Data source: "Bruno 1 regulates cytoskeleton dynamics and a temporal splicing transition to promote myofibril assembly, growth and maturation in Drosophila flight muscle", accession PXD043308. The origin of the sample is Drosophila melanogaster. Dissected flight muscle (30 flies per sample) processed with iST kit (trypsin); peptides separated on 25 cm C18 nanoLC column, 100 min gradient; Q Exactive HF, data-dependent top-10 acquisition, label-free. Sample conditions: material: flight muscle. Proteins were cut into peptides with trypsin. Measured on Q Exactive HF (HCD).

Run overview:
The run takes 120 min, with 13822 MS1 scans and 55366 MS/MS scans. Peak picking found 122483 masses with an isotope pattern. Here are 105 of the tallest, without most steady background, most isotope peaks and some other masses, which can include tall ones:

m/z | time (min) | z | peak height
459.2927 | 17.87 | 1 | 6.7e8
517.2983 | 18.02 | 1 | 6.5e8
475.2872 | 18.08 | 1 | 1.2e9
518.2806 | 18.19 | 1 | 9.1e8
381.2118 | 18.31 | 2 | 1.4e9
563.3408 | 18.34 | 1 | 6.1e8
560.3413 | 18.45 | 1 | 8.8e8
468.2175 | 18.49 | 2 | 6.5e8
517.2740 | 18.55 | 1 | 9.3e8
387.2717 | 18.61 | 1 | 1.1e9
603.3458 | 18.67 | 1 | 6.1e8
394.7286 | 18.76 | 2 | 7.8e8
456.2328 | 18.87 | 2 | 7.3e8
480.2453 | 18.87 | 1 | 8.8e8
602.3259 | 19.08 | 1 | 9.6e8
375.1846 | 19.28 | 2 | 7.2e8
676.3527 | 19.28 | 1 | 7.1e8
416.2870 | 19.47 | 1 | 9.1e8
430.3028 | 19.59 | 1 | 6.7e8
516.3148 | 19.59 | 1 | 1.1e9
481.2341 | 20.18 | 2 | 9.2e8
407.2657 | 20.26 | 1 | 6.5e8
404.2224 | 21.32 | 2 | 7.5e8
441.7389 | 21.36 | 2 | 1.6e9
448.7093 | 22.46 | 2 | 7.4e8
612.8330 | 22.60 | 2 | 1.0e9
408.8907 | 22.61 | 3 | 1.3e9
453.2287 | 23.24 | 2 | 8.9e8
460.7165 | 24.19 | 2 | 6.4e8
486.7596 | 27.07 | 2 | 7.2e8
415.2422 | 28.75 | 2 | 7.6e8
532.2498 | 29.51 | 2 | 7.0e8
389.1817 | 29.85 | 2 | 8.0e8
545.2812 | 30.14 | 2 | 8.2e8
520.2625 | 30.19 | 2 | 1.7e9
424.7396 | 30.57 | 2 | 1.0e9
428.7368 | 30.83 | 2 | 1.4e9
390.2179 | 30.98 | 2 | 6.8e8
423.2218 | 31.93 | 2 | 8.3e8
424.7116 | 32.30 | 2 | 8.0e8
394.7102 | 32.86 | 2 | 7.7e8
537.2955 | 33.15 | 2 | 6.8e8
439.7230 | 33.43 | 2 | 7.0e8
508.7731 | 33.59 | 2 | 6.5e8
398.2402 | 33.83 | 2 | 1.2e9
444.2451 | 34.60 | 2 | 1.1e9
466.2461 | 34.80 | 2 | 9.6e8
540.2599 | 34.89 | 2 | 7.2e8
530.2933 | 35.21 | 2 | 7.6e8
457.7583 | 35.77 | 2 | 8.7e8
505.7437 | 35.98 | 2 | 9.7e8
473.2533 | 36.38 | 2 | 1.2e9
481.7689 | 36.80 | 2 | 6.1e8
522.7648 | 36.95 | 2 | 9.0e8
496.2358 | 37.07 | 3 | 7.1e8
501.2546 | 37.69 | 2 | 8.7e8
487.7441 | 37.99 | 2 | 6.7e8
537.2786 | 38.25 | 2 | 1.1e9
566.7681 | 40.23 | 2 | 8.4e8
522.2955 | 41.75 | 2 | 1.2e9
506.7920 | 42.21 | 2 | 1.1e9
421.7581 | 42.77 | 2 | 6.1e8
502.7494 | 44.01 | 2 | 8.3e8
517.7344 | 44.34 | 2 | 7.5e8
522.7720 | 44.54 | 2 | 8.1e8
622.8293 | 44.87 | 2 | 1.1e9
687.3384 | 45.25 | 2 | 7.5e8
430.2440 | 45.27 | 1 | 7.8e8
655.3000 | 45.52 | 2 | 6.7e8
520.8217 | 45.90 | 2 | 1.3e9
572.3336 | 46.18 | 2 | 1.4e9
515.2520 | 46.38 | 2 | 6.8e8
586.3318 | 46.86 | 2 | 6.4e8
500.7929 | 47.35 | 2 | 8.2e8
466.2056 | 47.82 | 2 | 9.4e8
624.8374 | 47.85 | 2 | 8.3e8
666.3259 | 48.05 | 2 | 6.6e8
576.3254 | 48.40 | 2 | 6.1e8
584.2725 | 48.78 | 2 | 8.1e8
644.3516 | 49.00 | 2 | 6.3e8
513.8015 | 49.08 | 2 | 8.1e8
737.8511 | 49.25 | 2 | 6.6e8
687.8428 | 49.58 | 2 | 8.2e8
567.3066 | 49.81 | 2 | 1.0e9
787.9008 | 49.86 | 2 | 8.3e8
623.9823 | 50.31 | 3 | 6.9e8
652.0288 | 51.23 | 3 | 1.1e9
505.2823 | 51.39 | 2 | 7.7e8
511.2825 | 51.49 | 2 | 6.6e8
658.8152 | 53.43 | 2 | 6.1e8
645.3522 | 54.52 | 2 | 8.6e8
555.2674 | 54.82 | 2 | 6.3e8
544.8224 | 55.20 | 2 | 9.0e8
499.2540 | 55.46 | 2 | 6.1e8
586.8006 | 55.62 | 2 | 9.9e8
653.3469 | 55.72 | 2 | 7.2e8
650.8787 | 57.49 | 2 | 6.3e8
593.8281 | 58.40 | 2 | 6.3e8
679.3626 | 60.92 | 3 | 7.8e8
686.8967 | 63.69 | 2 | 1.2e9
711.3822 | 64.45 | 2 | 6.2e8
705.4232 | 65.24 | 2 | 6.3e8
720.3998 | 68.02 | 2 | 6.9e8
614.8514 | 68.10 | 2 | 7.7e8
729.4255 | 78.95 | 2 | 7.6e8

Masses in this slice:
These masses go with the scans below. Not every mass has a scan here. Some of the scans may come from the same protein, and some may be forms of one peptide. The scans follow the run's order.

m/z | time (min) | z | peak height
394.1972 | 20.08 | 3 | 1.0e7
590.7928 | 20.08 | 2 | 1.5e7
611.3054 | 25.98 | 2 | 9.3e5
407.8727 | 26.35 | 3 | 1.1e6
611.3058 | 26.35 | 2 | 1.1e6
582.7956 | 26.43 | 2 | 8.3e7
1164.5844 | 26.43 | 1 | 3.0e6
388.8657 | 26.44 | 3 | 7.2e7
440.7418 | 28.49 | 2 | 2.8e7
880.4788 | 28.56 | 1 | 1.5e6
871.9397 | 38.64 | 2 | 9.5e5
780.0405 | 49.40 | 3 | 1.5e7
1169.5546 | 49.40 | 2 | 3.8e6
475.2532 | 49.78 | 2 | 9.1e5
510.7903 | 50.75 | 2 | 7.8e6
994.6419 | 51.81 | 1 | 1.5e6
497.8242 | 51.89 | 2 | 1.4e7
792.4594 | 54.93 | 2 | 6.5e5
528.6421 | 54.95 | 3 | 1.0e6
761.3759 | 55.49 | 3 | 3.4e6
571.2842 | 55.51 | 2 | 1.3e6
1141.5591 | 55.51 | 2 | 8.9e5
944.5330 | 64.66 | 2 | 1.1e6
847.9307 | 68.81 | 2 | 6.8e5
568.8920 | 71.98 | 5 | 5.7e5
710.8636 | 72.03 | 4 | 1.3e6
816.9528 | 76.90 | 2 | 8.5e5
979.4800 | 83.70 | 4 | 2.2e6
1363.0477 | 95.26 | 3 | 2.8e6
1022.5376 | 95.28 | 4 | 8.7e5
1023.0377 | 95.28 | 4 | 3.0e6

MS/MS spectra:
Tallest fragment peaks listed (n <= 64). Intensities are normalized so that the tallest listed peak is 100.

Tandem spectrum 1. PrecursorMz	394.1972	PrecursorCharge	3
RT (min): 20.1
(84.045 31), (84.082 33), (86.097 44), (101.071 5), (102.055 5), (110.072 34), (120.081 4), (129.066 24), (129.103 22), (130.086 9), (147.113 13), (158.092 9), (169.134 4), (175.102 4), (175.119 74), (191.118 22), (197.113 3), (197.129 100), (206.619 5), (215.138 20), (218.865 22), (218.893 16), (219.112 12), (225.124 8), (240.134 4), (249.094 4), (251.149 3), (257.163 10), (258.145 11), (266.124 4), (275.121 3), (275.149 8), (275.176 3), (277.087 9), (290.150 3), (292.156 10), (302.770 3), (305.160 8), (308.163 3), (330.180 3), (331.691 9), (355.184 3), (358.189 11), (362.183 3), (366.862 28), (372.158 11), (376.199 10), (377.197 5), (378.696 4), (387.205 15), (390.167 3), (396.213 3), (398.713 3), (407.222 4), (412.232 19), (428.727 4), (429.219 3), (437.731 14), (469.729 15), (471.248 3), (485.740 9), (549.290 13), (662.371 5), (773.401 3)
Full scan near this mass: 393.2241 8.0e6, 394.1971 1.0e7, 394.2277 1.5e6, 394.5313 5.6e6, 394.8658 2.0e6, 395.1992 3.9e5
Peptide matches: {"EIM(ox)ELHHQK": "99%"}
From: Superoxide dismutase [Mn], mitochondrial (Sod2, Q00637)
Peak labels:
  84.045 imm E-18
  84.082 imm K-17
  86.097 imm L/I
  101.071 imm Q
  102.055 a1
  110.072 imm H
  129.103 y1-18
  130.086 y1-17
  147.113 y1
  206.619 y3^2+
  215.138 a2
  225.124 b2-18
  257.163 y2-18
  258.145 y2-17
  275.149 y4^2+
  275.176 y2
  331.691 y5^2+
  372.158 b3-18
  387.205 y6-18^2+
  390.167 b3
  396.213 y6^2+
  412.232 y3
  437.731 y7-64^2+
  469.729 y7^2+
  549.290 y4
  662.371 y5
  773.401 y6-18

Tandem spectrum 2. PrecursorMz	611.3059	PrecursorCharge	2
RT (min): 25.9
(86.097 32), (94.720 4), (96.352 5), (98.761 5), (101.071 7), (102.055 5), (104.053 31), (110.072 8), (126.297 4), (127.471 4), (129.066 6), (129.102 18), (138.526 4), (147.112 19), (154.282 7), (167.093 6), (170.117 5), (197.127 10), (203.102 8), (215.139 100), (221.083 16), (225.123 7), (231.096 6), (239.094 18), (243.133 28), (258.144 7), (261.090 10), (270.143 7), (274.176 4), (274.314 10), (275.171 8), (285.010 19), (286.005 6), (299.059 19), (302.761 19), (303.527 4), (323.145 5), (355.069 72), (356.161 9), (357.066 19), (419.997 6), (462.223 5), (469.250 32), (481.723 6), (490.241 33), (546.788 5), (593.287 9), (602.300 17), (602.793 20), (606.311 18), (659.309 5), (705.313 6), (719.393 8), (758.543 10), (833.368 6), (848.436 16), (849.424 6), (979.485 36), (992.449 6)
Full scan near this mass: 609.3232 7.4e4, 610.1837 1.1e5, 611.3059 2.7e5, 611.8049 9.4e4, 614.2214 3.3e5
Against scan 1, this peptide measures about 41.03 Da heavier. The peaks in common include that scan's y1 and y2. Shifted by that mass, divided by the ion's charge: that scan's y7^2+ to 490.241.
Peptide matches: {"EIMELHH(cam)QK": "75%"}
From: Superoxide dismutase [Mn], mitochondrial (Sod2, Q00637), if the peptide is right
Peak labels:
  86.097 imm L/I
  101.071 imm Q
  102.055 a1
  104.053 imm M
  110.072 imm H
  129.102 y1-18
  147.112 y1
  215.139 a2
  225.123 b2-18
  243.133 b2
  258.144 y2-17
  261.090 internal ME
  275.171 y2
  323.145 internal H(cam)Q
  356.161 b3-18
  469.250 y3
  481.723 y7-17^2+
  490.241 y7^2+
  546.788 y8^2+
  602.300 precursor-18^2+
  602.793 precursor-17^2+
  606.311 y4
  719.393 y5
  848.436 y6
  979.485 y7

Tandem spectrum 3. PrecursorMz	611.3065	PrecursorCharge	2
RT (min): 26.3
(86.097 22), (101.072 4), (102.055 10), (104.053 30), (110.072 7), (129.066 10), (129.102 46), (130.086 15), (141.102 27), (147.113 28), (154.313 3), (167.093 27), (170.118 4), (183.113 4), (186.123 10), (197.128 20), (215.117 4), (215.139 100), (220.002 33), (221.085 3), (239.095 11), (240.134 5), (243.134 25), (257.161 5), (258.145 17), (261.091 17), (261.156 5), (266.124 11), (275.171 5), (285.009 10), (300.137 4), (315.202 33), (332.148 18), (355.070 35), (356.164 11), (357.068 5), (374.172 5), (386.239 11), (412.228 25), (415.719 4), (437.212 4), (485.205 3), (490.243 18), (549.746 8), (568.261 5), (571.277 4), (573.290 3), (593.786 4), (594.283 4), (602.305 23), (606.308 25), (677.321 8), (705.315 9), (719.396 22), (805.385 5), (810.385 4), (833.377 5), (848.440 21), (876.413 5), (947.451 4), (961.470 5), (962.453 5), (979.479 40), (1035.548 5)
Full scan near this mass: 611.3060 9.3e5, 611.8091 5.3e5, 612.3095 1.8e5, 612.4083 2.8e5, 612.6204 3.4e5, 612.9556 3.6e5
Compared with scan 1, the neutral mass is about 41.03 Da heavier. The peaks in common include that scan's y1, y2 and y3. Shifted by that mass, divided by the ion's charge: that scan's y7^2+ to 490.243.
Peptide matches: {"EIMELH(cam)HQK": "90%"}
From: Superoxide dismutase [Mn], mitochondrial (Sod2, Q00637)
Peak labels:
  86.097 imm L/I
  101.072 imm Q
  102.055 a1
  104.053 imm M
  110.072 imm H
  129.102 y1-18
  130.086 y1-17
  147.113 y1
  215.139 a2
  243.134 b2
  257.161 y2-18
  258.145 y2-17
  261.091 internal ME
  266.124 internal HQ
  275.171 y2
  332.148 internal H(cam)H
  356.164 b3-18
  374.172 b3
  412.228 y3
  415.719 y6-18^2+
  437.212 internal ELH(cam)
  485.205 b4-18
  490.243 y7^2+
  573.290 internal LH(cam)HQ
  602.305 precursor-18^2+
  606.308 y4
  719.396 y5
  810.385 b6
  848.440 y6
  947.451 b7
  961.470 y7-18
  962.453 y7-17
  979.479 y7

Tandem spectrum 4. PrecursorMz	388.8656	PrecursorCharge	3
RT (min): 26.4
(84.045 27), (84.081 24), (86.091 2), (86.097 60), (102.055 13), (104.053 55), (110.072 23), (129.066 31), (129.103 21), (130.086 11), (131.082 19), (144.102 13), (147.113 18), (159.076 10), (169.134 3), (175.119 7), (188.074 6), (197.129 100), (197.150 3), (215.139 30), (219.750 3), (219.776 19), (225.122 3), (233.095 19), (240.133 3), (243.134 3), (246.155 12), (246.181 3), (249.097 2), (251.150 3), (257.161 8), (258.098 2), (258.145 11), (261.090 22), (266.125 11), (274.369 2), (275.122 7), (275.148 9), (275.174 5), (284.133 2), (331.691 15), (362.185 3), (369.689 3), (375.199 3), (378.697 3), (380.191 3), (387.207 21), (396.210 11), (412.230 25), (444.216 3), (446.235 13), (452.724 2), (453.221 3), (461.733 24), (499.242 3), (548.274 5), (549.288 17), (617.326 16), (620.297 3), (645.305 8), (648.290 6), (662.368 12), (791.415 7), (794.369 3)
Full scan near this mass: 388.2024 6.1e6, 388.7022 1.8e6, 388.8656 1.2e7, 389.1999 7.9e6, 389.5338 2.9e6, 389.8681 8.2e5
Compared with scan 3, the neutral mass is about 57.02 Da lighter. Shared peaks include that scan's b2, y1, y2 and y3. Moved by the same mass, divided by the ion's charge: scan 3's y4 to 549.288, y5 to 662.368, y6 to 791.415, y7^2+ to 461.733.
Peptide matches: {"EIMELHHQK": "99%"}
From: Superoxide dismutase [Mn], mitochondrial (Sod2, Q00637)
Peak labels:
  84.045 imm E-18
  84.081 imm K-17
  86.097 imm L/I
  102.055 a1
  104.053 imm M
  110.072 imm H
  129.103 y1-18
  130.086 y1-17
  147.113 y1
  215.139 a2
  225.122 b2-18
  233.095 internal ME-28
  243.134 b2
  251.150 internal LH
  257.161 y2-18
  258.145 y2-17
  261.090 internal ME
  266.125 internal HQ
  275.148 y4^2+
  275.174 y2
  331.691 y5^2+
  362.185 internal ELH-18
  380.191 internal ELH
  387.207 y6-18^2+
  396.210 y6^2+
  412.230 y3
  452.724 y7-18^2+
  453.221 y7-17^2+
  461.733 y7^2+
  549.288 y4
  662.368 y5
  791.415 y6

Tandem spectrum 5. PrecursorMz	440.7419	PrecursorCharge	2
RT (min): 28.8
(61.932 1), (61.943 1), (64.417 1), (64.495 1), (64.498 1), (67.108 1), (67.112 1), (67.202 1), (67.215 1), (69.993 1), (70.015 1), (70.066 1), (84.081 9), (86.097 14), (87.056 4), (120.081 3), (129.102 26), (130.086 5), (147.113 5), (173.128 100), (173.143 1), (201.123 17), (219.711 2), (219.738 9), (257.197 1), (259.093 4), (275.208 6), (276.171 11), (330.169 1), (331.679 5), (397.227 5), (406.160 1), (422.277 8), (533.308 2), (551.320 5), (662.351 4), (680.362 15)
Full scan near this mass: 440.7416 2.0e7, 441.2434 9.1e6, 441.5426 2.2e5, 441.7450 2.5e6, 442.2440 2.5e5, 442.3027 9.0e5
Peptide matches: {"SLEEFKK": "99%"}
From: Superoxide dismutase [Mn], mitochondrial (Sod2, Q00637)
Peak labels:
  84.081 imm K-17
  86.097 imm L/I
  120.081 imm F
  129.102 y1-18
  130.086 y1-17
  147.113 y1
  173.128 a2
  201.123 b2
  257.197 y2-18
  259.093 internal EE
  275.208 y2
  276.171 internal FK
  330.169 b3
  331.679 y5-18^2+
  397.227 y6^2+
  406.160 internal EEF
  422.277 y3
  533.308 y4-18
  551.320 y4
  662.351 y5-18
  680.362 y5

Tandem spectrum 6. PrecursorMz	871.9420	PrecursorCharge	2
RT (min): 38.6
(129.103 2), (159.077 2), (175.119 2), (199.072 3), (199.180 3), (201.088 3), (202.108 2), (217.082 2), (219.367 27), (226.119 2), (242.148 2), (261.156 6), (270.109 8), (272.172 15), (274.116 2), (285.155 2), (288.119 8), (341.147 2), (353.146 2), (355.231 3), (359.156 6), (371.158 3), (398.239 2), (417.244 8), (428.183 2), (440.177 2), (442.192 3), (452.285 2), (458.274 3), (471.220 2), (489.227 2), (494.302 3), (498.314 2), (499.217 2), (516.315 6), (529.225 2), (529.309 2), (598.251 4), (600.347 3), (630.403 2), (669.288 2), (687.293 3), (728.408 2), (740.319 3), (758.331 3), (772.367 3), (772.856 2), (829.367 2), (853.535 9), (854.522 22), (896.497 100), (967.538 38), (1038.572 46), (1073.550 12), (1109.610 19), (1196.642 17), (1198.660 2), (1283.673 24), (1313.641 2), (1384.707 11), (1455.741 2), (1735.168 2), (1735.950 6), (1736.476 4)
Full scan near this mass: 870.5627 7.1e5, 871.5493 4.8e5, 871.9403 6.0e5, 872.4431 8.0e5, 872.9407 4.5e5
Peptide matches: {"ASEATSSAAAPAQAASVPR": "99%"}
From: GM02445p (Dmel\CG11679, Q9VXQ8)
Peak labels:
  159.077 b2
  175.119 y1
  199.072 internal SE-18
  201.088 internal EA
  217.082 internal SE
  270.109 b3-18
  272.172 y2
  288.119 b3
  341.147 b4-18
  359.156 b4
  442.192 b5-18
  458.274 y4
  529.225 b6-18
  529.309 y5
  600.347 y6
  687.293 b8-18
  728.408 y7
  758.331 b9-18
  829.367 b10-18
  896.497 y9
  967.538 y10
  1038.572 y11
  1109.610 y12
  1196.642 y13
  1283.673 y14
  1384.707 y15
  1455.741 y16

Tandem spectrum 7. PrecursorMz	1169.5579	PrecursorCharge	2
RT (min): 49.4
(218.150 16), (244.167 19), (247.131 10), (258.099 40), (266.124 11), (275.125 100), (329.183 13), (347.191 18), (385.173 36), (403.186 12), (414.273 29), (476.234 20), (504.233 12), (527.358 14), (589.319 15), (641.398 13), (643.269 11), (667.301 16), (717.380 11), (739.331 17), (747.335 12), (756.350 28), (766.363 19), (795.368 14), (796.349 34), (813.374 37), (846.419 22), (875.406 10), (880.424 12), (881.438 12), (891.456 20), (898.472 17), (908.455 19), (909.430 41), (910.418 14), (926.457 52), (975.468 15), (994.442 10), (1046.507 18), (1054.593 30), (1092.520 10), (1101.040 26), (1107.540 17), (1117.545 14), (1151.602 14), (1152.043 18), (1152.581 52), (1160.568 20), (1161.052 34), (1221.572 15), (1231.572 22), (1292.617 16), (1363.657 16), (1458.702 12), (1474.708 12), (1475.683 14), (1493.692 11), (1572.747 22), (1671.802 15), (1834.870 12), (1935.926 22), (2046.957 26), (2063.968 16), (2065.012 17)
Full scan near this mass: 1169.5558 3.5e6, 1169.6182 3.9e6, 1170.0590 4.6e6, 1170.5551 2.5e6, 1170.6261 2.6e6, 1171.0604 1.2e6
Peptide matches: {"HHQTYVNNLNAAEEQLEEAK": "99%"}
From: Superoxide dismutase [Mn], mitochondrial (Sod2, Q00637)
Peak labels:
  218.150 y2
  247.131 a2
  266.124 internal HQ
  275.125 b2
  329.183 y3-18
  347.191 y3
  385.173 b3-18
  403.186 b3
  476.234 y4
  504.233 b4
  589.319 y5
  667.301 b5
  717.380 y6
  766.363 b6
  846.419 y7
  875.406 b15^2+
  909.430 y16-17^2+
  975.468 y8
  994.442 b8
  1046.507 y9
  1092.520 y19-17^2+
  1101.040 y19^2+
  1107.540 b9
  1117.545 y10
  1160.568 precursor-18^2+
  1161.052 precursor-17^2+
  1221.572 b10
  1231.572 y11
  1292.617 b11
  1363.657 b12
  1458.702 y13
  1474.708 b13-18
  1475.683 b13-17
  1572.747 y14
  1671.802 y15
  1834.870 y16
  1935.926 y17
  2046.957 y18-17
  2063.968 y18

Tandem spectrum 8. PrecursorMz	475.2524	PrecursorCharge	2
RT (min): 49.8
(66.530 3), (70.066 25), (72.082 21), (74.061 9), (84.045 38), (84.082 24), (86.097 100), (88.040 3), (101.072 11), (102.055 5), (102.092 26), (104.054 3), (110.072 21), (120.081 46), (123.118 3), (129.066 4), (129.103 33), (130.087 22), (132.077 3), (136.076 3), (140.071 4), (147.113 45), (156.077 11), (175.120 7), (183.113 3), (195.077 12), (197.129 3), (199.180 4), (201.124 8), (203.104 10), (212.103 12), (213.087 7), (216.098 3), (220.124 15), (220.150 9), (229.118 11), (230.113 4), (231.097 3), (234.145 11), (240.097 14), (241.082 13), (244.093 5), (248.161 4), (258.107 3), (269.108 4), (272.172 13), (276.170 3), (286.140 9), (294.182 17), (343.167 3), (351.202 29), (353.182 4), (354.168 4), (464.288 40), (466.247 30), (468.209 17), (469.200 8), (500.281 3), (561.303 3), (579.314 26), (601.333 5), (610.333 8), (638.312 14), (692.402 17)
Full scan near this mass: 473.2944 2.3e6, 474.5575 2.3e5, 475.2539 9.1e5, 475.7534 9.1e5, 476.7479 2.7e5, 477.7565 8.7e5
Peptide matches: {"QELDLGFK": "99%"}
From: NECAP-like protein CG9132 (CG9132, Q9VXB0)
Peak labels:
  84.045 imm E-18
  84.082 imm K-17
  86.097 imm L/I
  88.040 imm D
  101.072 a1
  102.055 imm E
  120.081 imm F
  129.103 y1-18
  130.087 y1-17
  147.113 y1
  201.124 internal LD-28
  229.118 internal LD
  230.113 a2
  240.097 b2-18
  241.082 b2-17
  258.107 b2
  276.170 y2-18
  286.140 internal DLG
  294.182 y2
  351.202 y3
  353.182 b3-18
  354.168 b3-17
  464.288 y4
  466.247 precursor-18^2+
  468.209 b4-18
  469.200 b4-17
  561.303 y5-18
  579.314 y5
  638.312 b6-18
  692.402 y6

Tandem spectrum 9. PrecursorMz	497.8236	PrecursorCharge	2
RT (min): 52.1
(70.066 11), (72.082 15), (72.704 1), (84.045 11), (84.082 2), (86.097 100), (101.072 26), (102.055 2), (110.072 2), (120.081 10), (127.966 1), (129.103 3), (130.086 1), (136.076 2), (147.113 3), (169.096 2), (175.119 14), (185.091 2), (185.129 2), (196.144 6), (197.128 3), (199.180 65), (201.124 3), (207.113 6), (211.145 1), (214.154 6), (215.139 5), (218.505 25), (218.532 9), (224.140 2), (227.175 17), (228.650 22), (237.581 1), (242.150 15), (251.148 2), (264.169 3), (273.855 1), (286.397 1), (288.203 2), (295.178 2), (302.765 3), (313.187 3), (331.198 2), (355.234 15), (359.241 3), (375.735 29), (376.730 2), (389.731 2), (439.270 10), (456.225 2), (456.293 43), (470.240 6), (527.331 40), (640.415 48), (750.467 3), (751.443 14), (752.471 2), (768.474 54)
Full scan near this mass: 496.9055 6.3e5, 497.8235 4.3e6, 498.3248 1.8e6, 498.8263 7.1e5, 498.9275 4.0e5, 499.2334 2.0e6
Peptide matches: {"LIQLAPALR": "99%"}
From: Superoxide dismutase [Mn], mitochondrial (Sod2, Q00637)
Peak labels:
  70.066 imm P
  84.045 imm Q-17
  86.097 imm L/I
  101.072 imm Q
  169.096 internal AP
  175.119 y1
  185.129 internal LA
  199.180 a2
  214.154 internal IQ-28
  227.175 b2
  228.650 y4^2+
  242.150 internal IQ
  264.169 y5^2+
  288.203 y2
  313.187 internal QLA
  355.234 b3
  359.241 y3
  439.270 y4-17
  456.293 y4
  527.331 y5
  640.415 y6
  751.443 y7-17
  768.474 y7

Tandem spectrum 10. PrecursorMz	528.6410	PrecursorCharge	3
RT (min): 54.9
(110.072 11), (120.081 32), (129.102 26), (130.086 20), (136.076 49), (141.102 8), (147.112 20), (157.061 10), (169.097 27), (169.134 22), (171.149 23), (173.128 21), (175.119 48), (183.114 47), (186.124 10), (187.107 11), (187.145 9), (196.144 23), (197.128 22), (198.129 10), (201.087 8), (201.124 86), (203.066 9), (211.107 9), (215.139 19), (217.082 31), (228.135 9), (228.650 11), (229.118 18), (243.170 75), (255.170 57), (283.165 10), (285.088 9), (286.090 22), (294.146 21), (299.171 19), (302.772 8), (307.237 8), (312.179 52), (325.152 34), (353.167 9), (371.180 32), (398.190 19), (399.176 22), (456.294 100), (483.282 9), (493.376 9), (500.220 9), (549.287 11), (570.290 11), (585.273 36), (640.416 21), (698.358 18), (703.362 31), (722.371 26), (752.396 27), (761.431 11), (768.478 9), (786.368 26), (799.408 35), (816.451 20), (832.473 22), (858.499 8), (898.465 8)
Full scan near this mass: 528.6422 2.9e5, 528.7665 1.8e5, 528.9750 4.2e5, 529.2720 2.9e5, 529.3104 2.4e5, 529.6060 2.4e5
Peptide matches: {"SDTTK(cam)LIQLAPALR": "35%"}
From: Superoxide dismutase [Mn], mitochondrial (Sod2, Q00637), if the peptide is right
Peak labels:
  175.119 y1
  203.066 b2
  228.650 y4^2+
  456.294 y4
  640.416 y6
  703.362 b6
  768.478 y7
  816.451 b7

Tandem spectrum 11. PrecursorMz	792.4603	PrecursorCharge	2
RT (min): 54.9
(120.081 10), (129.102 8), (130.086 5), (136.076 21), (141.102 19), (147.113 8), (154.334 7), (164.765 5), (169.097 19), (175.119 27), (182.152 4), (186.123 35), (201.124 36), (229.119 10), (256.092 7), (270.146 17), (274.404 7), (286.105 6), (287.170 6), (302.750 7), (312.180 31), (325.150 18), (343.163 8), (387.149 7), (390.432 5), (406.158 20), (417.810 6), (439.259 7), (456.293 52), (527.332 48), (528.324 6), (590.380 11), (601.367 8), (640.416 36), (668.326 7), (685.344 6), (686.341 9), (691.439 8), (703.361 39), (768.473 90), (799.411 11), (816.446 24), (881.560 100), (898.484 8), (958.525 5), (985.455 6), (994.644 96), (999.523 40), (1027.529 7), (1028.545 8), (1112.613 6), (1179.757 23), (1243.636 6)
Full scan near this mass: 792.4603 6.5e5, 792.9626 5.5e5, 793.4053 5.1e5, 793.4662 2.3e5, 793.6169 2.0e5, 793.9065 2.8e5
Compared with scan 9, this peptide measures about 589.27 Da heavier. The peaks in common include that scan's y1, y4, y5, y6 and y7. Moved by the same mass: that scan's b2 to 816.446 (b7 here).
Peptide matches: {"SDTTK(cam)LIQLAPALR": "75%"}
From: Superoxide dismutase [Mn], mitochondrial (Sod2, Q00637), if the peptide is right
Peak labels:
  141.102 internal AP-28
  169.097 internal AP
  175.119 y1
  286.105 b3-18
  287.170 internal TK(cam)
  387.149 b4-18
  456.293 y4
  527.332 y5
  590.380 y10^2+
  640.416 y6
  685.344 b6-18
  686.341 b6-17
  691.439 y12^2+
  703.361 b6
  768.473 y7
  799.411 b7-17
  816.446 b7
  881.560 y8
  994.644 y9
  1179.757 y10

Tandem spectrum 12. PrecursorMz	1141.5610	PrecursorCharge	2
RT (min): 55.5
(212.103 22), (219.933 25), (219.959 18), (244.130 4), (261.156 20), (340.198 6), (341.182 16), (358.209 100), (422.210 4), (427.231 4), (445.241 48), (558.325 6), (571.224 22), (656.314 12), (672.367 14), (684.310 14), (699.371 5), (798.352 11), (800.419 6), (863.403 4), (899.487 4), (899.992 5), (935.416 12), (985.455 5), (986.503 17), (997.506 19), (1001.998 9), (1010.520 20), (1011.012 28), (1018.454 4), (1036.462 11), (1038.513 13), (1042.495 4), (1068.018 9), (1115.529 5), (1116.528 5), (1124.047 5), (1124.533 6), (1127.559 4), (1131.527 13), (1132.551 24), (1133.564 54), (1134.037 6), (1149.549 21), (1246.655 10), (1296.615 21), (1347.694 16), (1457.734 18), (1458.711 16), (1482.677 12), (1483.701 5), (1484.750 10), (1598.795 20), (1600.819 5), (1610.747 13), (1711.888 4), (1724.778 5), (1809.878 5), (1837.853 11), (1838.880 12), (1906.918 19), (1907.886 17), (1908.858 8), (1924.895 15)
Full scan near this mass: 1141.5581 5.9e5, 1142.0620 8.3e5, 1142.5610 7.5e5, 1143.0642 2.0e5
Peptide matches: {"FN(deam)GGGHINHTIFWQNLSPNK": "95%"}
From: Superoxide dismutase [Mn], mitochondrial (Sod2, Q00637)
Peak labels:
  212.103 internal PN
  244.130 y2-17
  261.156 y2
  340.198 y3-18
  341.182 y3-17
  358.209 y3
  427.231 y4-18
  445.241 y4
  558.325 y5
  571.224 b6
  656.314 a7
  672.367 y6
  684.310 b7
  798.352 b8
  800.419 y7
  935.416 b9
  986.503 y8
  1001.998 y18-17^2+
  1010.520 y18^2+
  1018.454 b10-18
  1036.462 b10
  1068.018 y19^2+
  1116.528 y9-17
  1131.527 b11-18
  1132.551 precursor-18^2+
  1133.564 y9
  1149.549 b11
  1246.655 y10
  1296.615 b12
  1347.694 y11
  1482.677 b13
  1484.750 y12
  1598.795 y13
  1610.747 b14
  1711.888 y14
  1724.778 b15
  1809.878 a16
  1837.853 b16
  1906.918 b17-18
  1907.886 b17-17
  1924.895 b17

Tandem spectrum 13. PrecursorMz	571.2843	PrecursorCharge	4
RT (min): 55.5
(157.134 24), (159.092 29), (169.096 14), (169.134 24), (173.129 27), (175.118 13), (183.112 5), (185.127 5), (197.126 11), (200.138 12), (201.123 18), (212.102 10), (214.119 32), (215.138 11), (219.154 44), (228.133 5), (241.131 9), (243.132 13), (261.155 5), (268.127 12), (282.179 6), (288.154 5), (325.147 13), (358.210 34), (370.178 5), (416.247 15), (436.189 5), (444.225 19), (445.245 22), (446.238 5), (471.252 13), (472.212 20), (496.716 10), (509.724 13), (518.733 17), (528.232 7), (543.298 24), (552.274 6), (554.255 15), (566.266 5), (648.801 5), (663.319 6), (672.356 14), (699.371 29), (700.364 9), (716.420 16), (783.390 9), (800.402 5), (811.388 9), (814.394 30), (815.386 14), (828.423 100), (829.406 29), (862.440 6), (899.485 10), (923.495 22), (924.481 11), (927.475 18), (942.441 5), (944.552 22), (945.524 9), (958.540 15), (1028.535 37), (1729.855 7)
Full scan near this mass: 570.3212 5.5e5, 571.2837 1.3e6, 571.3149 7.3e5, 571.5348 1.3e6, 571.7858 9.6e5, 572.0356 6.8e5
The same neutral mass as scan 12, in a different charge state and at about the same time. Recurring here: scan 12's y2, y3, y4 and y6.
Peptide matches: {"FN(deam)GGGHINHTIFWQNLSPNK": "55%", "FNGGGHIN(deam)HTIFWQNLSPNK": "30%"}
From: Superoxide dismutase [Mn], mitochondrial (Sod2, Q00637)
Peak labels (first sequence):
  159.092 imm W
  214.119 y4-18^2+
  261.155 y2
  358.210 y3
  445.245 y4
  509.724 b10-18^2+
  518.733 b10^2+
  566.266 b11-18^2+
  648.801 b12^2+
  672.356 y6
  783.390 y7-17

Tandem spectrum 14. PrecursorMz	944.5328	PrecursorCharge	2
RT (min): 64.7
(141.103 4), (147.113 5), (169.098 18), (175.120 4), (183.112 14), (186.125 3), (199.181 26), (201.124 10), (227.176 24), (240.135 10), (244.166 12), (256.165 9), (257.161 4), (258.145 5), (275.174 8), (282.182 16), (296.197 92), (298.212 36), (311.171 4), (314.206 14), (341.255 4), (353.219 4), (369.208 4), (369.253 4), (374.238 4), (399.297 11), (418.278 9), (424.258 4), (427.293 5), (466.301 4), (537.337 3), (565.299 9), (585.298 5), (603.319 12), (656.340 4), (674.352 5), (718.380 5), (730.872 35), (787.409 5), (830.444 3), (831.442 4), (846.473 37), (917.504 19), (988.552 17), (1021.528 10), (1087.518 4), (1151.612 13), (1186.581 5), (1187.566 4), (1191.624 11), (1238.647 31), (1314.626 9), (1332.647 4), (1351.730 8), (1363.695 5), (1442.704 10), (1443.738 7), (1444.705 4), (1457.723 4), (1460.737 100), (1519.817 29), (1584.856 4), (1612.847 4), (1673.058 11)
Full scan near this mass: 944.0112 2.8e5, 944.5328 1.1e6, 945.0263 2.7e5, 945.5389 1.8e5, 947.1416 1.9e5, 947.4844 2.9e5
Peptide matches: {"LLAAPAISYAAPAISYAPK": "99%"}
From: IP07124p (CG15008, Q4V5H9)
Peak labels:
  147.113 y1
  199.181 a2
  227.176 b2
  240.135 internal AAP
  244.166 y2
  256.165 internal LAA
  282.182 internal PAI
  298.212 b3
  311.171 internal AAPA
  341.255 a4
  353.219 internal LAAP
  369.253 b4
  466.301 b5
  537.337 b6
  565.299 y5
  603.319 internal PAISYA
  787.409 y16-17^2+
  831.442 y17^2+
  846.473 y8
  917.504 y9
  988.552 y10
  1151.612 y11
  1238.647 y12
  1351.730 y13
  1519.817 y15

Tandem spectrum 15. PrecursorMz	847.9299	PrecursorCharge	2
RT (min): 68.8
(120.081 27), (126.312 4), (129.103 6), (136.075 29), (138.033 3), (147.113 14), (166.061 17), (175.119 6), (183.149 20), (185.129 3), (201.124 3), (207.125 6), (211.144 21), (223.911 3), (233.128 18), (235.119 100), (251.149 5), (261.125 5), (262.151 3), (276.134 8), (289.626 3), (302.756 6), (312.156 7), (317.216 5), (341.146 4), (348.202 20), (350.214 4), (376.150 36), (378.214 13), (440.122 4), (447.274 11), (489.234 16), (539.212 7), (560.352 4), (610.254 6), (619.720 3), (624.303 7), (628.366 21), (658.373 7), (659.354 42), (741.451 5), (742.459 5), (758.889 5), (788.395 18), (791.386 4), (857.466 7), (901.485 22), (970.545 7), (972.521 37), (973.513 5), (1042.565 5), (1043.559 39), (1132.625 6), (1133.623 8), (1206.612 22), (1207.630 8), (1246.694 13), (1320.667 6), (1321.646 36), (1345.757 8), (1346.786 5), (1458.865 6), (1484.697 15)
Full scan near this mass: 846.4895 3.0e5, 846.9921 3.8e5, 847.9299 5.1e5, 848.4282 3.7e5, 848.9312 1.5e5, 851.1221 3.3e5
Peptide matches: unassigned

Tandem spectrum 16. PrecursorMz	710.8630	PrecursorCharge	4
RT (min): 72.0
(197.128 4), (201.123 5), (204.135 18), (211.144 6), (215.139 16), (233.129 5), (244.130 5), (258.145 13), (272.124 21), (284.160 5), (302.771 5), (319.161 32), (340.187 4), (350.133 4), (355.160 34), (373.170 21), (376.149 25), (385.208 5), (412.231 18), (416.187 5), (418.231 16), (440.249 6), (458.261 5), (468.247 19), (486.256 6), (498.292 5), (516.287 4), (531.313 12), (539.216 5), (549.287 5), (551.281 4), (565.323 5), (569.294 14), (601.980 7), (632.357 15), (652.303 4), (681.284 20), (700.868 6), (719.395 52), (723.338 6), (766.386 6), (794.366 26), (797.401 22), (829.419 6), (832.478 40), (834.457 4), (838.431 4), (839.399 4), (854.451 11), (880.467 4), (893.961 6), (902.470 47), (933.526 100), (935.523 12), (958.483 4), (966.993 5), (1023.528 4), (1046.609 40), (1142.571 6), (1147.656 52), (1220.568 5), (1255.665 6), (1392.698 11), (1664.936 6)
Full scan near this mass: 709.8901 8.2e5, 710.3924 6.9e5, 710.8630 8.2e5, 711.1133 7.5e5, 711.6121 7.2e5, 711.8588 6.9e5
Peptide matches: {"LPYDYAALEPIIC(cam)REIMELHHQK at M+1": "90%"}
From: Superoxide dismutase [Mn], mitochondrial (Sod2, Q00637)
Peak labels:
  211.144 b2
  258.145 y2-17
  340.187 internal LEP
  350.133 internal DYA
  376.149 internal PYD
  385.208 internal AALE
  412.231 y3
  539.216 internal PYDY
  549.287 y4
  601.980 y14^3+
  652.303 b5
  681.284 internal PYDYAA
  723.338 b6
  794.366 b7
  797.401 y12^2+
  829.419 b14-18^2+
  838.431 b14^2+
  893.961 b15-18^2+
  902.470 y14^2+
  958.483 y15-17^2+
  966.993 y15^2+
  1023.528 y16^2+

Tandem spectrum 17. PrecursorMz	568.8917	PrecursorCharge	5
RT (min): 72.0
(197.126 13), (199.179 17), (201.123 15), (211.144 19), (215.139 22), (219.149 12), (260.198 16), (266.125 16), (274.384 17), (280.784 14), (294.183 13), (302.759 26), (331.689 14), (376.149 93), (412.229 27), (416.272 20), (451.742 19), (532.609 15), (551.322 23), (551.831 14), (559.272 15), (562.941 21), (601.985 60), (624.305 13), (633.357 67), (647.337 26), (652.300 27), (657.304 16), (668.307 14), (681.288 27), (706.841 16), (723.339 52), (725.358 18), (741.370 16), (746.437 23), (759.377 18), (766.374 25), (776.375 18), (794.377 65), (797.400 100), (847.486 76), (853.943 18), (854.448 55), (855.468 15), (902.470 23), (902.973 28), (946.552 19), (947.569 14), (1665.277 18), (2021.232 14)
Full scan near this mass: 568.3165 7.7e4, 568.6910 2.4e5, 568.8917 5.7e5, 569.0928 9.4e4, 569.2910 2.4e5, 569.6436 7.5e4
Peptide matches: {"LPYDYAALEPIIC(cam)REIMELHHQK at M+1": "90%"}
From: Superoxide dismutase [Mn], mitochondrial (Sod2, Q00637)
Peak labels:
  211.144 b2
  331.689 y5^2+
  376.149 internal PYD
  412.229 y3
  601.985 y14^3+
  624.305 a5
  652.300 b5
  681.288 internal PYDYAA
  723.339 b6
  766.374 a7
  776.375 b7-18
  794.377 b7
  797.400 y12^2+
  853.943 y13^2+
  854.448 y13^2+ 13C
  902.470 y14^2+
  902.973 y14^2+ 13C

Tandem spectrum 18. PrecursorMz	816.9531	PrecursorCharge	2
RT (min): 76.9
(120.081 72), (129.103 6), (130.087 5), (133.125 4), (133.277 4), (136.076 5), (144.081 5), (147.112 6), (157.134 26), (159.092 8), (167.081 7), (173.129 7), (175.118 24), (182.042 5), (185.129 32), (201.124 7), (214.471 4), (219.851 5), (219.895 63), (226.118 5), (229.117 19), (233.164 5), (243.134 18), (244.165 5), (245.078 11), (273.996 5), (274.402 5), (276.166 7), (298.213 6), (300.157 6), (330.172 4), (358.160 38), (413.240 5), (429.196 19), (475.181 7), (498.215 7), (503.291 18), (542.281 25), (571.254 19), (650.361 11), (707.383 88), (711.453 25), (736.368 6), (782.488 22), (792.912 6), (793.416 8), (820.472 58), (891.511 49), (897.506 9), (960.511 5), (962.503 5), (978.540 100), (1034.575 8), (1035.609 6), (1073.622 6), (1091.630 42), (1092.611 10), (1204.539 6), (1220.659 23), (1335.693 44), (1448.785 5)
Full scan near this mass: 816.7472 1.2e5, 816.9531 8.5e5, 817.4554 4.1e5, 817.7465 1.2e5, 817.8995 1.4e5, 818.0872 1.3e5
Peptide matches: {"LAIDELSALGFLNTR": "99%"}
From: GM02445p (Dmel\CG11679, Q9VXQ8)
Peak labels:
  120.081 imm F
  157.134 a2
  173.129 internal LS-28
  175.118 y1
  185.129 b2
  201.124 internal LS
  229.117 internal ID
  243.134 internal EL
  245.078 internal DE
  276.166 y2
  298.213 b3
  300.157 internal AID
  358.160 internal IDE
  413.240 b4
  429.196 internal AIDE
  503.291 y4
  542.281 b5
  650.361 y5
  707.383 y6
  820.472 y7
  891.511 y8
  960.511 y9-18
  978.540 y9
  1073.622 y10-18
  1091.630 y10
  1220.659 y11
  1335.693 y12
  1448.785 y13

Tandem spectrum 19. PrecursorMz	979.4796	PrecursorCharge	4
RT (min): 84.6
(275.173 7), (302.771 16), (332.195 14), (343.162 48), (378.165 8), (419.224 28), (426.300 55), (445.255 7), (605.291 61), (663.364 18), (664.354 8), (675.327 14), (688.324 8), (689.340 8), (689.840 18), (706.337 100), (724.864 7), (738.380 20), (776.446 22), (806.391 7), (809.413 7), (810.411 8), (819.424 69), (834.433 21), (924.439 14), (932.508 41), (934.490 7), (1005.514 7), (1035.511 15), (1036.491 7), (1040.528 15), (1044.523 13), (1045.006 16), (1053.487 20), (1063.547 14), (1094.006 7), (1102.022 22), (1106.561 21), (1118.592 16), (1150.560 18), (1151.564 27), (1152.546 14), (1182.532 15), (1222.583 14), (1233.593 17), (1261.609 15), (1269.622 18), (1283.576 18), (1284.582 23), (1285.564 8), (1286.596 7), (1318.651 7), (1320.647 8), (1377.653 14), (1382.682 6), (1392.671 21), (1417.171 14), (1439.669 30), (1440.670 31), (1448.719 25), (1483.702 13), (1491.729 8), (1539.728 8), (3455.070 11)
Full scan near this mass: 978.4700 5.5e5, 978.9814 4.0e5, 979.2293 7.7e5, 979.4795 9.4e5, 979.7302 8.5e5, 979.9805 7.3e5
Peptide matches: unknown

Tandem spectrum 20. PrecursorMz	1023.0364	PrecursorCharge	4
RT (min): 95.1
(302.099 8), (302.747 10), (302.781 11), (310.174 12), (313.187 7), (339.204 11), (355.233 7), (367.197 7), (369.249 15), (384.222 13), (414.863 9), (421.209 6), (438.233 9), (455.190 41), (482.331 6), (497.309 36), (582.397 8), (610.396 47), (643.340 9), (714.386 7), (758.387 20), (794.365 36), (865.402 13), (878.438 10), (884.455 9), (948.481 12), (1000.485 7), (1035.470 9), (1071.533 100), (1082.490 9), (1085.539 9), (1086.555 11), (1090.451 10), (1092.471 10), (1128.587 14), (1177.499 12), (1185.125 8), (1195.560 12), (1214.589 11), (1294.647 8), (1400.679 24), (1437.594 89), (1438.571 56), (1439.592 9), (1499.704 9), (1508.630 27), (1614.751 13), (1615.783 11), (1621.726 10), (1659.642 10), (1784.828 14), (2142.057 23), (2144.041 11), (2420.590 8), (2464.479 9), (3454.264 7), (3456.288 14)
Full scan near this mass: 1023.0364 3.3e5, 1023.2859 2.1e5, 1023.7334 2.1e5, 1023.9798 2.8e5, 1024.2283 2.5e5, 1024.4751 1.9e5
Peptide matches: {"LQLAALPNQDPLEASTGLIPLFGIDVWEHAYYLQYK at M+2": "60%", "LQLAALPN(deam)QDPLEASTGLIPLFGIDVWEHAYYLQYK at M+1": "20%", "LQLAALPNQ(deam)DPLEASTGLIPLFGIDVWEHAYYLQYK at M+1": "5%"}
From: Superoxide dismutase [Mn], mitochondrial (Sod2, Q00637)
Peak labels (first sequence):
  310.174 y2
  313.187 internal QLA
  355.233 b3
  369.249 internal LAAL
  384.222 internal QLAA
  421.209 y3-17
  438.233 y3
  455.190 internal PNQD
  497.309 b5
  582.397 a6
  610.396 b6
  643.340 internal PLFGID
  714.386 y5
  948.481 y7
  1071.533 y17^2+
  1085.539 y8
  1214.589 y9
  1400.679 y10
  1499.704 y11
  1614.751 y12
  2142.057 y17

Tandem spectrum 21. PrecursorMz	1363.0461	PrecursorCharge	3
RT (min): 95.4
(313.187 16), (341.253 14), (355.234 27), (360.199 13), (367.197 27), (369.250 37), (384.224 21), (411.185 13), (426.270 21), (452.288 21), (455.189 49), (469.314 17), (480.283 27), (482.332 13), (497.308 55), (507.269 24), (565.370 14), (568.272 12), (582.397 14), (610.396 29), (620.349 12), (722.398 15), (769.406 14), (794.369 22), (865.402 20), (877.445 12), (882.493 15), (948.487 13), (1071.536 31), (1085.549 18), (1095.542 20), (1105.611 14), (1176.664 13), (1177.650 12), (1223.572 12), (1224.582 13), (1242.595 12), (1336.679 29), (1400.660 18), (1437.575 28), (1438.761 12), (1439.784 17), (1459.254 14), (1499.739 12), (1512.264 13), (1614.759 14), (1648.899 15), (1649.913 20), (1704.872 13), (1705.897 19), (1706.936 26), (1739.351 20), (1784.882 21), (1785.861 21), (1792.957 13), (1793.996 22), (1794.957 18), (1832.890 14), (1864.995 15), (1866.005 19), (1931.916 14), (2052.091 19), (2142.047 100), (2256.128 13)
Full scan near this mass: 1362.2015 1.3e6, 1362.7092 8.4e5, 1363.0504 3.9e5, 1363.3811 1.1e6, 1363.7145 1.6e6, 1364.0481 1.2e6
Peptide matches: {"LQLAALPNQDPLEASTGLIPLFGIDVWEHAYYLQYK": "90%"}
From: Superoxide dismutase [Mn], mitochondrial (Sod2, Q00637)
Peak labels:
  313.187 internal QLA
  355.234 b3
  369.250 internal LAAL
  384.224 internal QLAA
  426.270 b4
  455.189 internal PNQD
  469.314 a5
  480.283 b5-17
  497.308 b5
  582.397 a6
  610.396 b6
  877.445 y6
  948.487 y7
  1071.536 y17^2+
  1085.549 y8
  1400.660 y10
  1499.739 y11
  1512.264 y26^2+
  1614.759 y12
  1739.351 y30^2+
  1784.882 y14
  1931.916 y15
  2142.047 y17

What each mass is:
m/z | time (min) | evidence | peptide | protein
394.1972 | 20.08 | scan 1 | EIM(ox)ELHHQK | Sod2
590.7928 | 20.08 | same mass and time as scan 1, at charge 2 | EIM(ox)ELHHQK | Sod2
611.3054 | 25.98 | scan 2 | EIMELHH(cam)QK (uncertain) | Sod2, if the peptide is right
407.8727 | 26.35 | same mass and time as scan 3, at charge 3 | EIMELH(cam)HQK | Sod2
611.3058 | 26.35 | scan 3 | EIMELH(cam)HQK | Sod2
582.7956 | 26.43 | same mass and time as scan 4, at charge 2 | EIMELHHQK | Sod2
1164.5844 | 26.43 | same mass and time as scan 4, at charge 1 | EIMELHHQK | Sod2
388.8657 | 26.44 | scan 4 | EIMELHHQK | Sod2
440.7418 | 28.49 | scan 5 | SLEEFKK | Sod2
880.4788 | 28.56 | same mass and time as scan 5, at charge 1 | SLEEFKK | Sod2
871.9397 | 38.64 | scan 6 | ASEATSSAAAPAQAASVPR | GM02445p (Q9VXQ8)
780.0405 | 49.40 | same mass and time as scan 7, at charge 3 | HHQTYVNNLNAAEEQLEEAK | Sod2
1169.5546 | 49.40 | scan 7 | HHQTYVNNLNAAEEQLEEAK | Sod2
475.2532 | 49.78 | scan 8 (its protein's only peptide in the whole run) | QELDLGFK | CG9132 (rests on one peptide)
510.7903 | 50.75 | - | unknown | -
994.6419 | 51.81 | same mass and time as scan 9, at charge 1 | LIQLAPALR | Sod2
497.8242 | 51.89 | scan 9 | LIQLAPALR | Sod2
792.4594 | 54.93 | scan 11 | SDTTK(cam)LIQLAPALR (uncertain) | Sod2, if the peptide is right
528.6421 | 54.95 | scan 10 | SDTTK(cam)LIQLAPALR (only a guess) | Sod2, if the peptide is right
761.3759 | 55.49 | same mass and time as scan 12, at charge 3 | FN(deam)GGGHINHTIFWQNLSPNK | Sod2
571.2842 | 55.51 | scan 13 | FN(deam)GGGHINHTIFWQNLSPNK (site uncertain) | Sod2
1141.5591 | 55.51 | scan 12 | FN(deam)GGGHINHTIFWQNLSPNK | Sod2
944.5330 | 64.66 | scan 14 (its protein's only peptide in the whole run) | LLAAPAISYAAPAISYAPK | IP07124p (Q4V5H9) (rests on one peptide)
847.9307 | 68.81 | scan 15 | unknown | -
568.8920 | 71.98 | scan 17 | LPYDYAALEPIIC(cam)REIMELHHQK at M+1 | Sod2
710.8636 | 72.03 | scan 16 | LPYDYAALEPIIC(cam)REIMELHHQK at M+1 | Sod2
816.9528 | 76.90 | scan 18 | LAIDELSALGFLNTR | GM02445p (Q9VXQ8)
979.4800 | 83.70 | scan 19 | unknown | -
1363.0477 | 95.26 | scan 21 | LQLAALPNQDPLEASTGLIPLFGIDVWEHAYYLQYK | Sod2
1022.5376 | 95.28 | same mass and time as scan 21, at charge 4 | LQLAALPNQDPLEASTGLIPLFGIDVWEHAYYLQYK | Sod2
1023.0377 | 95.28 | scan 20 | LQLAALPNQDPLEASTGLIPLFGIDVWEHAYYLQYK at M+2 (uncertain) | Sod2

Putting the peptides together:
- Scans 1, 3, 4, 5, 7, 9, 12, 13, 16, 17, 20 and 21: 7 peptides of Superoxide dismutase [Mn], mitochondrial (Sod2, Q00637). These scans cover residues 24-66, 74-102, 119-125 and 151-186 of its 217 residues. Scans 2, 10 and 11 may belong here too.
- Scans 6 and 18: 2 peptides of GM02445p (Dmel\CG11679, Q9VXQ8). These scans cover residues 36-54 and 88-102 of its 420 residues.